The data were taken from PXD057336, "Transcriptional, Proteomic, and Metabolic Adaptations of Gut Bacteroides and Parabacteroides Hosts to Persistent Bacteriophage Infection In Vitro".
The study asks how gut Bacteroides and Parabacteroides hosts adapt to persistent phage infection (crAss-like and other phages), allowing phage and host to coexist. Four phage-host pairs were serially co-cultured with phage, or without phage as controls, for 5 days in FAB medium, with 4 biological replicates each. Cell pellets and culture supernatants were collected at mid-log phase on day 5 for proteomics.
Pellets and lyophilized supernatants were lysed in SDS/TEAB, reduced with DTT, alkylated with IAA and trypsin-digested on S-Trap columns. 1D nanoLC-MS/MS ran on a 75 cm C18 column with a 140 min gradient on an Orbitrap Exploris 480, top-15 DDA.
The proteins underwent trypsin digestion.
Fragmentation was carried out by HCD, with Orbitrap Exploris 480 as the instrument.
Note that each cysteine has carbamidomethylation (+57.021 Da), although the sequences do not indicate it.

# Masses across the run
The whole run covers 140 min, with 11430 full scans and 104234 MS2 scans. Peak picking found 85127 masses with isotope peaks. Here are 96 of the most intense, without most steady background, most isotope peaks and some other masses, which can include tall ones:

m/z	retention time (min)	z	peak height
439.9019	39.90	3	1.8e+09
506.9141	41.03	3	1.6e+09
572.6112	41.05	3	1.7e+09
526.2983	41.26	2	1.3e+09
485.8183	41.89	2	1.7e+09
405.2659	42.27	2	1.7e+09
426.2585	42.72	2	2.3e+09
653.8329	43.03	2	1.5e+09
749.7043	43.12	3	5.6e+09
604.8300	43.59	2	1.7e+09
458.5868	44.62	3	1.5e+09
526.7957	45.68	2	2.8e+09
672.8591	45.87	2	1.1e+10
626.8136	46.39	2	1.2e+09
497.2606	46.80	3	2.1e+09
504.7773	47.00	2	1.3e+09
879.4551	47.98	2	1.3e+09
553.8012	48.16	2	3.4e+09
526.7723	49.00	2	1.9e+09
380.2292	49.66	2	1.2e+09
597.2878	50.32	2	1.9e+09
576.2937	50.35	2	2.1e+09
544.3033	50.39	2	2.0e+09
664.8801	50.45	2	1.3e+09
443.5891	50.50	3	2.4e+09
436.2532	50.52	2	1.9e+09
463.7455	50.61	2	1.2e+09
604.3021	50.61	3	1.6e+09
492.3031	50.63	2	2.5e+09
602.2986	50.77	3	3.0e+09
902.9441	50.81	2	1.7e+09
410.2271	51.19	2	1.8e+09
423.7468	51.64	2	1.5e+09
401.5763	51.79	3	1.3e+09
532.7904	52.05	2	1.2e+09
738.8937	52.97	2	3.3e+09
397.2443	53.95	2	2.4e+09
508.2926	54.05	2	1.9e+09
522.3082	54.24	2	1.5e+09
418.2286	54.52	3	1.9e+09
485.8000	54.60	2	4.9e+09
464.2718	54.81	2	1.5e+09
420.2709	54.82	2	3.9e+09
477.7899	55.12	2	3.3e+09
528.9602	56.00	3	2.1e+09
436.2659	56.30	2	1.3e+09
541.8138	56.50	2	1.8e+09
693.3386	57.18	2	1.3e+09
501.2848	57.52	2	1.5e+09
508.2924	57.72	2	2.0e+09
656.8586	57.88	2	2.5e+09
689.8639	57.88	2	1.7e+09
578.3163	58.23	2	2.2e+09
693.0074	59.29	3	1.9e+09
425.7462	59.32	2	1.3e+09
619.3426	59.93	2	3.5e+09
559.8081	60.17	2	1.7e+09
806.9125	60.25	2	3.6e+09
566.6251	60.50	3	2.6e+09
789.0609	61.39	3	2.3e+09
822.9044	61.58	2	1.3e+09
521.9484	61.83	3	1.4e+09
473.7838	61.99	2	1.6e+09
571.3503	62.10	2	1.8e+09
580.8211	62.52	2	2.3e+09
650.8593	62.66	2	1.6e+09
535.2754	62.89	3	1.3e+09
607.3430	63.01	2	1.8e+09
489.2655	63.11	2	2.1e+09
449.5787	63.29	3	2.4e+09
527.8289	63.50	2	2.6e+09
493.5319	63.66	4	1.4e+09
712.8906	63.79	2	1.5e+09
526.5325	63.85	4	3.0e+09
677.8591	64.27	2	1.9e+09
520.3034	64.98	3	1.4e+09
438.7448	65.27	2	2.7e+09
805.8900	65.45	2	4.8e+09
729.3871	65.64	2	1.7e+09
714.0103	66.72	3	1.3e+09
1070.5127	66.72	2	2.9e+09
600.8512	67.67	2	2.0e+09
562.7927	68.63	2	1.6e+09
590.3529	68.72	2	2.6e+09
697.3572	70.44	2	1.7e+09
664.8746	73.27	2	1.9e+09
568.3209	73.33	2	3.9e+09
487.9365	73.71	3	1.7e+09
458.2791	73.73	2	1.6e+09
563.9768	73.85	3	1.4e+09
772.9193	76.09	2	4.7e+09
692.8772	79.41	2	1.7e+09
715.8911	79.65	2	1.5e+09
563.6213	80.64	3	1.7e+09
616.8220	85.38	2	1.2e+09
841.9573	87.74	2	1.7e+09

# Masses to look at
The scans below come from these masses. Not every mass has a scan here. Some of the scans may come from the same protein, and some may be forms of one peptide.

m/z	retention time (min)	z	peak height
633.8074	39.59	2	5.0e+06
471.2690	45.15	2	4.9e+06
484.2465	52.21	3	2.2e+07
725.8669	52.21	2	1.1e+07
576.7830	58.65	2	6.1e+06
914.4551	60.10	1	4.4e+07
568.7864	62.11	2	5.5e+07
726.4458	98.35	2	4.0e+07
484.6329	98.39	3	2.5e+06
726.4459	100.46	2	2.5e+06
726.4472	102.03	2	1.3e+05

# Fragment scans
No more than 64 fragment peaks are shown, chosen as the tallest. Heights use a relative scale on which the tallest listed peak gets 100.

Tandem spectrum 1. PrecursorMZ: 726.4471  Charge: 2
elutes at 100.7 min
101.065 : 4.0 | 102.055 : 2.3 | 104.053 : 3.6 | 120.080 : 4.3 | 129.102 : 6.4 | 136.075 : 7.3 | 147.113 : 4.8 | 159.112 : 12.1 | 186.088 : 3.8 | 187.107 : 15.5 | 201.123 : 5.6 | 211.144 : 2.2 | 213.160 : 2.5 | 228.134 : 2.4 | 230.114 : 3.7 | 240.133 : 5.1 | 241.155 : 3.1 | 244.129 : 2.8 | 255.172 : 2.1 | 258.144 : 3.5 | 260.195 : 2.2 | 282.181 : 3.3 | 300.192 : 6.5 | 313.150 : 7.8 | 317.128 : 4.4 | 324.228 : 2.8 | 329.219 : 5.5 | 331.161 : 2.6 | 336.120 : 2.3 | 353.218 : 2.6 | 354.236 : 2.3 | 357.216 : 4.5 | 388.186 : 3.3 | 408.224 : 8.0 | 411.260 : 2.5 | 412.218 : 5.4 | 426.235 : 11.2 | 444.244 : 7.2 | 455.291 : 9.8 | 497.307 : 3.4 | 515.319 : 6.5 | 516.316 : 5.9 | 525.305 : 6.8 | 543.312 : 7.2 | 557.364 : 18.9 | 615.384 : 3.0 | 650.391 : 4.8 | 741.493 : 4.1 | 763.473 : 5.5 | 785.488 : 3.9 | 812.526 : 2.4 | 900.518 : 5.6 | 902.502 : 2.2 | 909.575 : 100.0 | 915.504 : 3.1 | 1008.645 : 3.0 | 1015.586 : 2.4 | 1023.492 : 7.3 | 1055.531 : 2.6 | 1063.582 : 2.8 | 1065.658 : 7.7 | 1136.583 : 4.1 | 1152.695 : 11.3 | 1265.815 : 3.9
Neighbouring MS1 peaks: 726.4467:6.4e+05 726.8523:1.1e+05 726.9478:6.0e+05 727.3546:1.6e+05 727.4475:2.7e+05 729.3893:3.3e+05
Possible peptides:
- SVLSGVPAALPSLIK - 0.99
Protein: Nucleoside triphosphate pyrophosphohydrolase (DWX27_04425, A0A3E4KZR9, Bacteroides intestinalis)
Annotated peaks:
  147.113 y(1)
  260.195 y(2)
  557.364 y(5)
  812.526 y(8)
  909.575 y(9)
  455.291 y(9)(2+)
  1008.645 y(10)
  1065.658 y(11)
  1152.695 y(12)
  187.107 b(2)
  300.192 b(3)
  444.244 b(5)
  543.312 b(6)
  129.102 y(1)-18
  282.181 b(3)-18
  426.235 b(5)-18
  525.305 b(6)-18
  159.112 a(2)
  515.319 a(6)
  201.123 LS internal
  211.144 LP internal
  213.160 VL internal
  240.133 PAA internal
  244.129 SGV internal
  258.144 LSG internal
  353.218 PAAL internal
  411.260 LPSL internal

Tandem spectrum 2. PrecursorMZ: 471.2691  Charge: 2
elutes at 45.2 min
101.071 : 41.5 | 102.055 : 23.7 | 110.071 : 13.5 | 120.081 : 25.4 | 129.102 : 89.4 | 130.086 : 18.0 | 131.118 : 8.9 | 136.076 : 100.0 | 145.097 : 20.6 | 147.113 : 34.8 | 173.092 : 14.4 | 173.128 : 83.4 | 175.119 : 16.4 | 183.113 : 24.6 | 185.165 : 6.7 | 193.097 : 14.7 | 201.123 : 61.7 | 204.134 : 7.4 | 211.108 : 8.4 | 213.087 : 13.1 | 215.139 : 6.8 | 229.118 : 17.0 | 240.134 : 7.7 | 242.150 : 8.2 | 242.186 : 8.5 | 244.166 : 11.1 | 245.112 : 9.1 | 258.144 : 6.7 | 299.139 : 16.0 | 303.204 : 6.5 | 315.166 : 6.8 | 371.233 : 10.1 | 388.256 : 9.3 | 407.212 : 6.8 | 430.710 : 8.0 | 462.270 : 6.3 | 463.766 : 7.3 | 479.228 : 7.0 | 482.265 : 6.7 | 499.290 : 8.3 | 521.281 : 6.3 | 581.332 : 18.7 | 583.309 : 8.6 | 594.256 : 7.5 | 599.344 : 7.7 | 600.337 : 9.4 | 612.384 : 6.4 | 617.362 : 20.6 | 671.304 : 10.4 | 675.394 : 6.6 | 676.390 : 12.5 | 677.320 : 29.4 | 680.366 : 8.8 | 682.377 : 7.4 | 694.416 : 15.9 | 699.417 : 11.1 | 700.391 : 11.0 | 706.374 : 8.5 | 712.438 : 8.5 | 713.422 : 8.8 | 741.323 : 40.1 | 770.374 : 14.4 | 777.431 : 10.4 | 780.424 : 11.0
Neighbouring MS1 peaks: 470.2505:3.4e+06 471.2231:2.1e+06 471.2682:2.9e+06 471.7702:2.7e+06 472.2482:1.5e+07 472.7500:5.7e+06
Possible peptides: no confident match

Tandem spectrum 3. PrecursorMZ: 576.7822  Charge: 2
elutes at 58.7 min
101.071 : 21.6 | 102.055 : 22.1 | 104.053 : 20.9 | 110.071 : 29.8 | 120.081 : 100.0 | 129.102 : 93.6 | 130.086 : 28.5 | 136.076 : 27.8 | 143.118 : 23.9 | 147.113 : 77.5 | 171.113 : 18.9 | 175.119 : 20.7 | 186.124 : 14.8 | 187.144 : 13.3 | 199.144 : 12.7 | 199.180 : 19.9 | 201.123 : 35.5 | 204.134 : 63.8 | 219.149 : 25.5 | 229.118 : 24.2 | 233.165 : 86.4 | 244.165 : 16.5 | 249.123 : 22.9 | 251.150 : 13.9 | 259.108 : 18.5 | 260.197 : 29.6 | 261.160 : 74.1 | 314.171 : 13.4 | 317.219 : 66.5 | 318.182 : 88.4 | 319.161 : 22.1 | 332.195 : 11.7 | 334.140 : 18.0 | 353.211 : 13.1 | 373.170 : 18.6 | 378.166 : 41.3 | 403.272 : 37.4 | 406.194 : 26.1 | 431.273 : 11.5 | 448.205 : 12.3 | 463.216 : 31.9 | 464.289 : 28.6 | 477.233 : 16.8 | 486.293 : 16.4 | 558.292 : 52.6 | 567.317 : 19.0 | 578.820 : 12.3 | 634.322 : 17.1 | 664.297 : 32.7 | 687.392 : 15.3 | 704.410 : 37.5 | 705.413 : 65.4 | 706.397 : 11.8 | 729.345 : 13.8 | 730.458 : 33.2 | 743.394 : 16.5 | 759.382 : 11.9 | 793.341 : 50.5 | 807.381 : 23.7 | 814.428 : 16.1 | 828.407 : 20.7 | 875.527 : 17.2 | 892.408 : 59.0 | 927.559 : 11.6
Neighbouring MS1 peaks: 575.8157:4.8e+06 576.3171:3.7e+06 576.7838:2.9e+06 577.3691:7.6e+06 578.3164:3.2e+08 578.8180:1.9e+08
Possible peptides:
- LFVEGDM[+15.9949]TPK - 0.99
Protein: DUF1573 domain-containing protein (DWZ95_03600, A0A415NEJ2, Bacteroides intestinalis)
Annotated peaks:
  147.113 y(1)
  244.165 y(2)
  664.297 y(6)
  793.341 y(7)
  892.408 y(8)
  261.160 b(2)
  129.102 y(1)-18
  130.086 y(1)-17
  729.345 y(7)-64
  828.407 y(8)-64
  233.165 a(2)
  102.055 imm E
  104.053 imm M
  120.081 imm F

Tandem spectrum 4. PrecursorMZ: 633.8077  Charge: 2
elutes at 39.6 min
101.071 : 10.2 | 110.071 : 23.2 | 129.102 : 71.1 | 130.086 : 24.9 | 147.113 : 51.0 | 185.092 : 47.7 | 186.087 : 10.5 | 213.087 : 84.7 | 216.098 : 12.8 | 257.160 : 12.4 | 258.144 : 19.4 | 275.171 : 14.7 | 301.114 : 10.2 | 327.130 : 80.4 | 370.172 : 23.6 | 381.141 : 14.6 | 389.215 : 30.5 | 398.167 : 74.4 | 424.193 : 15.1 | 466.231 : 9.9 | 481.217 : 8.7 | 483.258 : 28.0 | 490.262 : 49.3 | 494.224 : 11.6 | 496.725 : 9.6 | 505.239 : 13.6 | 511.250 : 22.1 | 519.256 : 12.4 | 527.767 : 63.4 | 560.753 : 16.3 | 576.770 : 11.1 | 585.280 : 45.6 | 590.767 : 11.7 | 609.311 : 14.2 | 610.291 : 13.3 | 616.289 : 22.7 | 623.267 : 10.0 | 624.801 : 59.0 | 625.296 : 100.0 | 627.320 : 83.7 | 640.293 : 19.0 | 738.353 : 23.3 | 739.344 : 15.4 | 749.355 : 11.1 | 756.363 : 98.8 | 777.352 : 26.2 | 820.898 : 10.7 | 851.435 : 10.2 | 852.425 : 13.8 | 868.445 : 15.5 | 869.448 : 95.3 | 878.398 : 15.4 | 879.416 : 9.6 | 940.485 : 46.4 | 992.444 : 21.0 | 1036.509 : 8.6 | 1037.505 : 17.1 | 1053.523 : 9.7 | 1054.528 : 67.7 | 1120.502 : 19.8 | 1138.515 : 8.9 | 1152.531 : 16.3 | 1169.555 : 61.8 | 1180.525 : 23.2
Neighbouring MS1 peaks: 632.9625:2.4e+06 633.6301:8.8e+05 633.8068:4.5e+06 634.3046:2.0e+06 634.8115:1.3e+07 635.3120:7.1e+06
Possible peptides:
- PDNALEHTNQK - 0.99
Protein: Nucleoside triphosphate pyrophosphohydrolase (DWX27_04425, A0A3E4KZR9, Bacteroides intestinalis)
Annotated peaks:
  147.113 y(1)
  275.171 y(2)
  389.215 y(3)
  490.262 y(4)
  627.320 y(5)
  756.363 y(6)
  869.448 y(7)
  940.485 y(8)
  1054.528 y(9)
  527.767 y(9)(2+)
  1169.555 y(10)
  585.280 y(10)(2+)
  213.087 b(2)
  327.130 b(3)
  398.167 b(4)
  511.250 b(5)
  640.293 b(6)
  777.352 b(7)
  878.398 b(8)
  992.444 b(9)
  496.725 b(9)(2+)
  1120.502 b(10)
  560.753 b(10)(2+)
  129.102 y(1)-18
  130.086 y(1)-17
  257.160 y(2)-18
  258.144 y(2)-17
  609.311 y(5)-18
  610.291 y(5)-17
  738.353 y(6)-18
  739.344 y(6)-17
  370.172 y(6)-17(2+)
  851.435 y(7)-18
  852.425 y(7)-17
  1036.509 y(9)-18
  1037.505 y(9)-17
  519.256 y(9)-17(2+)
  1152.531 y(10)-17
  576.770 y(10)-17(2+)
  381.141 b(4)-17
  494.224 b(5)-17
  623.267 b(6)-17
  185.092 a(2)
  483.258 a(5)
  749.355 a(7)
  624.801 parent-18(2+)
  625.296 parent-17(2+)
  186.087 NA internal
  216.098 TN internal
  301.114 DNA internal
  481.217 HTNQ internal
  101.071 imm Q
  110.071 imm H

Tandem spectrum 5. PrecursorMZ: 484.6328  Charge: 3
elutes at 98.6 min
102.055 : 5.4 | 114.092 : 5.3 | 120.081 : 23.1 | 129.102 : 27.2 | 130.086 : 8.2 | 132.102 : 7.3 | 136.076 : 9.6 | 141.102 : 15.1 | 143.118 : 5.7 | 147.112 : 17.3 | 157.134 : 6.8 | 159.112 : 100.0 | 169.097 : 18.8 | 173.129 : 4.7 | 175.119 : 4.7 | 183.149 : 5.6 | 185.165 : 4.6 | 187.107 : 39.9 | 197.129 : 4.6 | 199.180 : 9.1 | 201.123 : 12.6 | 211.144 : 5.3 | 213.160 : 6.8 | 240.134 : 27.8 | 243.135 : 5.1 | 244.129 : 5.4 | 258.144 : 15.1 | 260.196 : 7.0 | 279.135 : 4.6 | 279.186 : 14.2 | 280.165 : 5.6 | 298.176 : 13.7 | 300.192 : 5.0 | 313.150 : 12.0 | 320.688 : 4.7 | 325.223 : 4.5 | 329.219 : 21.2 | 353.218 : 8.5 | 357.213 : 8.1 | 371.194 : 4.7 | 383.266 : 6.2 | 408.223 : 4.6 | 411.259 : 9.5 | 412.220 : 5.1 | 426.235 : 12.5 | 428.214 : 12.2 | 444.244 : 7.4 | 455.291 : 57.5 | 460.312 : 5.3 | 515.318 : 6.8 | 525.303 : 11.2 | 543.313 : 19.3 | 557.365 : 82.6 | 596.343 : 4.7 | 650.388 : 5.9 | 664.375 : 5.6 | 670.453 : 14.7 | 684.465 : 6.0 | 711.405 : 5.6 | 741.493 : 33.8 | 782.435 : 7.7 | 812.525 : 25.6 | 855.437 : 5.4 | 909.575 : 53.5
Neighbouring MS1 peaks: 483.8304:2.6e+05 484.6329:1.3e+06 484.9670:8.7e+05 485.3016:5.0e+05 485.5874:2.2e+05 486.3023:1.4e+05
Same neutral mass as scan 1, at another charge, but 2 min earlier. Shared peaks include scan 1's b(5), b(6), y(1), y(2), y(5), y(8), y(9) and y(9)(2+).
Possible peptides:
- SVLSGVPAALPSLIK - 0.99
Protein: Nucleoside triphosphate pyrophosphohydrolase (DWX27_04425, A0A3E4KZR9, Bacteroides intestinalis)
Annotated peaks:
  147.112 y(1)
  260.196 y(2)
  460.312 y(4)
  557.365 y(5)
  279.186 y(5)(2+)
  670.453 y(6)
  741.493 y(7)
  812.525 y(8)
  909.575 y(9)
  455.291 y(9)(2+)
  187.107 b(2)
  300.192 b(3)
  444.244 b(5)
  543.313 b(6)
  711.405 b(8)
  782.435 b(9)
  129.102 y(1)-18
  130.086 y(1)-17
  169.097 b(2)-18
  426.235 b(5)-18
  525.303 b(6)-18
  159.112 a(2)
  515.318 a(6)
  173.129 LS-28 internal
  183.149 LP-28 internal
  185.165 VL-28 internal
  197.129 VP internal
  201.123 LS internal
  211.144 LP internal
  213.160 VL internal
  240.134 PAA internal
  244.129 SGV internal
  258.144 LSG internal
  280.165 LPS-18 internal
  298.176 LPS internal
  353.218 PAAL internal
  357.213 VLSG internal
  411.259 LPSL internal

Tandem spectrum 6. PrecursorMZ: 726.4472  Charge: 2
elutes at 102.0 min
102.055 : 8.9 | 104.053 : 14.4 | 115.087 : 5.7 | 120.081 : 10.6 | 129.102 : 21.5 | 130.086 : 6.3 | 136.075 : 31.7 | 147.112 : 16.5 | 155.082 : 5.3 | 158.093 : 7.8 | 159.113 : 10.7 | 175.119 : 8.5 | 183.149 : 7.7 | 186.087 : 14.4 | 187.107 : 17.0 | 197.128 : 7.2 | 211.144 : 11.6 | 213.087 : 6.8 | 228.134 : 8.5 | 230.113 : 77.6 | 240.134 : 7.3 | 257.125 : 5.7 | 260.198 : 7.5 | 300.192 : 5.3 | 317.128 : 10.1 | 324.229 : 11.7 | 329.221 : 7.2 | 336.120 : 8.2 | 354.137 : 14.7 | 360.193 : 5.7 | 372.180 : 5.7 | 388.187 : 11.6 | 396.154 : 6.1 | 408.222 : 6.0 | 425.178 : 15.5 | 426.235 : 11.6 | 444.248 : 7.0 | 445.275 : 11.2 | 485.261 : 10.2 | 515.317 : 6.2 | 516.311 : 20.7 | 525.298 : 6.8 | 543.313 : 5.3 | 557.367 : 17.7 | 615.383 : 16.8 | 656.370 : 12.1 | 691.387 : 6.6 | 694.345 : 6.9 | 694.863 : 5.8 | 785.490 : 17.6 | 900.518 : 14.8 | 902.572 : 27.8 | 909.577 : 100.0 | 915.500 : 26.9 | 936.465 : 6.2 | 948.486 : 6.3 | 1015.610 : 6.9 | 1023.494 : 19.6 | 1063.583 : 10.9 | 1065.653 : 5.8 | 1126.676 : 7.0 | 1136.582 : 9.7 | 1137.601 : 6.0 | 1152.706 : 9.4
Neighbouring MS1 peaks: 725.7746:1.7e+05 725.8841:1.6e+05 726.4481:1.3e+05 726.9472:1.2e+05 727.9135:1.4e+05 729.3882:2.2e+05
Same precursor as scan 1. Recurring here: scan 1's b(5), b(6), y(1), y(2), y(5), y(9), y(11) and y(12).
Possible peptides:
- SVLSGVPAALPSLIK - 0.99
Protein: Nucleoside triphosphate pyrophosphohydrolase (DWX27_04425, A0A3E4KZR9, Bacteroides intestinalis)
Annotated peaks:
  147.112 y(1)
  260.198 y(2)
  557.367 y(5)
  909.577 y(9)
  1065.653 y(11)
  1152.706 y(12)
  187.107 b(2)
  300.192 b(3)
  444.248 b(5)
  543.313 b(6)
  129.102 y(1)-18
  130.086 y(1)-17
  426.235 b(5)-18
  525.298 b(6)-18
  159.113 a(2)
  515.317 a(6)
  240.134 PAA internal

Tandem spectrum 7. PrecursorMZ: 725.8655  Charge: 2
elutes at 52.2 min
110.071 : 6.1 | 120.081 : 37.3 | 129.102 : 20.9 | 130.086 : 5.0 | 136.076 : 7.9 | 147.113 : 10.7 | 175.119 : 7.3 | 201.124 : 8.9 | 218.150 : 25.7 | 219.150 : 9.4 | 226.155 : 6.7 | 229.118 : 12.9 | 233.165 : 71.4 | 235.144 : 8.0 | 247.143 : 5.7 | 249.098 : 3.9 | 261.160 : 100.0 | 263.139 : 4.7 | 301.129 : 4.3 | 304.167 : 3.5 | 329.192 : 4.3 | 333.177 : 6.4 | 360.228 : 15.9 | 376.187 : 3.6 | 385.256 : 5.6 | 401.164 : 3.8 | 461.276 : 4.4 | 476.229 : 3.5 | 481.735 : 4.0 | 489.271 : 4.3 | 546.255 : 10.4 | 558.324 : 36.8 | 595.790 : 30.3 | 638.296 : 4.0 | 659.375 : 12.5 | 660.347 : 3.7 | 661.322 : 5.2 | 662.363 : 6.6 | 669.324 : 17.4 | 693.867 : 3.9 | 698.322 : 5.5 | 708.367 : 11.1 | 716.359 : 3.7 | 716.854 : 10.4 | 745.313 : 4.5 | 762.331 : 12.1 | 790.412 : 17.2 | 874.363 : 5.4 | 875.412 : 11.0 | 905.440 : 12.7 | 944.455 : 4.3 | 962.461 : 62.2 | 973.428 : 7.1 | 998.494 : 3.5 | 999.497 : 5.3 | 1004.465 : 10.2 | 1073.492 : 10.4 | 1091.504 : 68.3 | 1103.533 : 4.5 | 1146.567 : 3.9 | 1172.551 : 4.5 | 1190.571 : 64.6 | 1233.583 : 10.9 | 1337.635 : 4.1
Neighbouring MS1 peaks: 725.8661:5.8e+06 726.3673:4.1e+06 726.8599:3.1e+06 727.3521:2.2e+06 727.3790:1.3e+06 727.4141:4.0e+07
Compared with scan 3, the neutral mass is about 298.17 Da heavier. Recurring here: that scan's b(2) and y(1). Moved by the same mass: scan 3's y(6) to 962.461 (y(9) here), y(7) to 1091.504 (y(10) here), y(8) to 1190.571 (y(11) here).
Possible peptides:
- LFVEGDMTPKDAK - 0.99
Protein: DUF1573 domain-containing protein (DWZ95_03600, A0A415NEJ2, Bacteroides intestinalis)
Annotated peaks:
  147.113 y(1)
  218.150 y(2)
  333.177 y(3)
  461.276 y(4)
  558.324 y(5)
  659.375 y(6)
  790.412 y(7)
  905.440 y(8)
  962.461 y(9)
  481.735 y(9)(2+)
  1091.504 y(10)
  546.255 y(10)(2+)
  1190.571 y(11)
  595.790 y(11)(2+)
  1337.635 y(12)
  669.324 y(12)(2+)
  261.160 b(2)
  360.228 b(3)
  489.271 b(4)
  661.322 b(6)
  1233.583 b(11)
  129.102 y(1)-18
  130.086 y(1)-17
  201.124 y(2)-17
  944.455 y(9)-18
  1073.492 y(10)-18
  1172.551 y(11)-18
  233.165 a(2)
  716.854 parent-18(2+)
  219.150 FV-28 internal
  226.155 PK internal
  229.118 VE internal
  247.143 FV internal
  376.187 FVE internal
  401.164 VEGD internal
  120.081 imm F

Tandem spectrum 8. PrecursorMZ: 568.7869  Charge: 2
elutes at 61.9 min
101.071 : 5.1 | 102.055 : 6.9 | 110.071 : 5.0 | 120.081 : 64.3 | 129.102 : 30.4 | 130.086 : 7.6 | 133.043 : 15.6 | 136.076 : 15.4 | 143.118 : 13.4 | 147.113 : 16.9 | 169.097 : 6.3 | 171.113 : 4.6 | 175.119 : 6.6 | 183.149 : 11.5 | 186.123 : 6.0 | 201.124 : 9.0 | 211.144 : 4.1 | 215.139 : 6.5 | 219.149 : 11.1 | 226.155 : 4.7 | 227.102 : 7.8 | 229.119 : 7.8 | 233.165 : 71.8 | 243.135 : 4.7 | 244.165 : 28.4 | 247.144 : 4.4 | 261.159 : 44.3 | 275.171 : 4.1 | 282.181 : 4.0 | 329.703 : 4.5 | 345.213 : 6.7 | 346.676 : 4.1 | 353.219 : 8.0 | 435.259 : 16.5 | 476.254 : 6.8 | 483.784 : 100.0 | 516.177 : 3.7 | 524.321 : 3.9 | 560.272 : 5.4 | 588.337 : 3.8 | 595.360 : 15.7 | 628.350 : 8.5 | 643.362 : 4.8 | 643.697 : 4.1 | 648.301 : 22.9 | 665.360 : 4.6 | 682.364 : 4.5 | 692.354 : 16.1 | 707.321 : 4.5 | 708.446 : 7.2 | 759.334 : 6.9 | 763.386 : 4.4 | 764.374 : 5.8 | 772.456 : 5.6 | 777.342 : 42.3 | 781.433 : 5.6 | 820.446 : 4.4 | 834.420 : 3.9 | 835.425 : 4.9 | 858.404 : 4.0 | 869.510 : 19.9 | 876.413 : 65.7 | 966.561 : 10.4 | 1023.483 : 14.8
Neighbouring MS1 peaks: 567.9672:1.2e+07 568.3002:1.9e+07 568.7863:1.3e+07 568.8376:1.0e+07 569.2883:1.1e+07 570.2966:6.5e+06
Against scan 3, the neutral mass is about 15.99 Da lighter. Recurring here: that scan's b(2), y(1) and y(2). Shifted by that mass: that scan's y(6) to 648.301, y(7) to 777.342, y(8) to 876.413.
Possible peptides:
- LFVEGDMTPK - 0.99
Protein: DUF1573 domain-containing protein (DWZ95_03600, A0A415NEJ2, Bacteroides intestinalis)
Annotated peaks:
  147.113 y(1)
  244.165 y(2)
  345.213 y(3)
  476.254 y(4)
  648.301 y(6)
  777.342 y(7)
  876.413 y(8)
  1023.483 y(9)
  261.159 b(2)
  129.102 y(1)-18
  130.086 y(1)-17
  226.155 y(2)-18
  759.334 y(7)-18
  858.404 y(8)-18
  233.165 a(2)
  560.272 parent-17(2+)
  201.124 VE-28 internal
  219.149 FV-28 internal
  229.119 VE internal
  247.144 FV internal
  102.055 imm E
  120.081 imm F
Another precursor seems to contribute: GIPPAIAIEQK/2 at m/z 568.84, with b(2) 171.113, y(2) 275.171, y(5) 588.337, y(7) 772.456, y(8) 869.510, y(9) 966.561

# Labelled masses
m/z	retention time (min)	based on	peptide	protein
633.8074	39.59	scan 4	PDNALEHTNQK	Nucleoside triphosphate pyrophosphohydrolase (A0A3E4KZR9)
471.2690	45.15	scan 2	not assigned	-
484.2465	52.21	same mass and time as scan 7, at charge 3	LFVEGDMTPKDAK	DUF1573 domain-containing protein (A0A415NEJ2)
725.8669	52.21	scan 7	LFVEGDMTPKDAK	DUF1573 domain-containing protein (A0A415NEJ2)
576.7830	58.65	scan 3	LFVEGDM[+15.9949]TPK	DUF1573 domain-containing protein (A0A415NEJ2)
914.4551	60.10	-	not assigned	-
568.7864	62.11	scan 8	LFVEGDMTPK	DUF1573 domain-containing protein (A0A415NEJ2)
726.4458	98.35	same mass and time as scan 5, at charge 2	SVLSGVPAALPSLIK	Nucleoside triphosphate pyrophosphohydrolase (A0A3E4KZR9)
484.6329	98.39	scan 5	SVLSGVPAALPSLIK	Nucleoside triphosphate pyrophosphohydrolase (A0A3E4KZR9)
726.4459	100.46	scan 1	SVLSGVPAALPSLIK	Nucleoside triphosphate pyrophosphohydrolase (A0A3E4KZR9)
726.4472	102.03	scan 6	SVLSGVPAALPSLIK	Nucleoside triphosphate pyrophosphohydrolase (A0A3E4KZR9)

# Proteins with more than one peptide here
- Scans 1, 4, 5 and 6: 2 peptides of Nucleoside triphosphate pyrophosphohydrolase (DWX27_04425, A0A3E4KZR9, Bacteroides intestinalis). These scans cover residues 133-147 and 213-223 of its 262 residues.
- Scans 3, 7 and 8: 2 peptides of DUF1573 domain-containing protein (DWZ95_03600, A0A415NEJ2, Bacteroides intestinalis). These scans cover residues 119-131 of its 131 residues.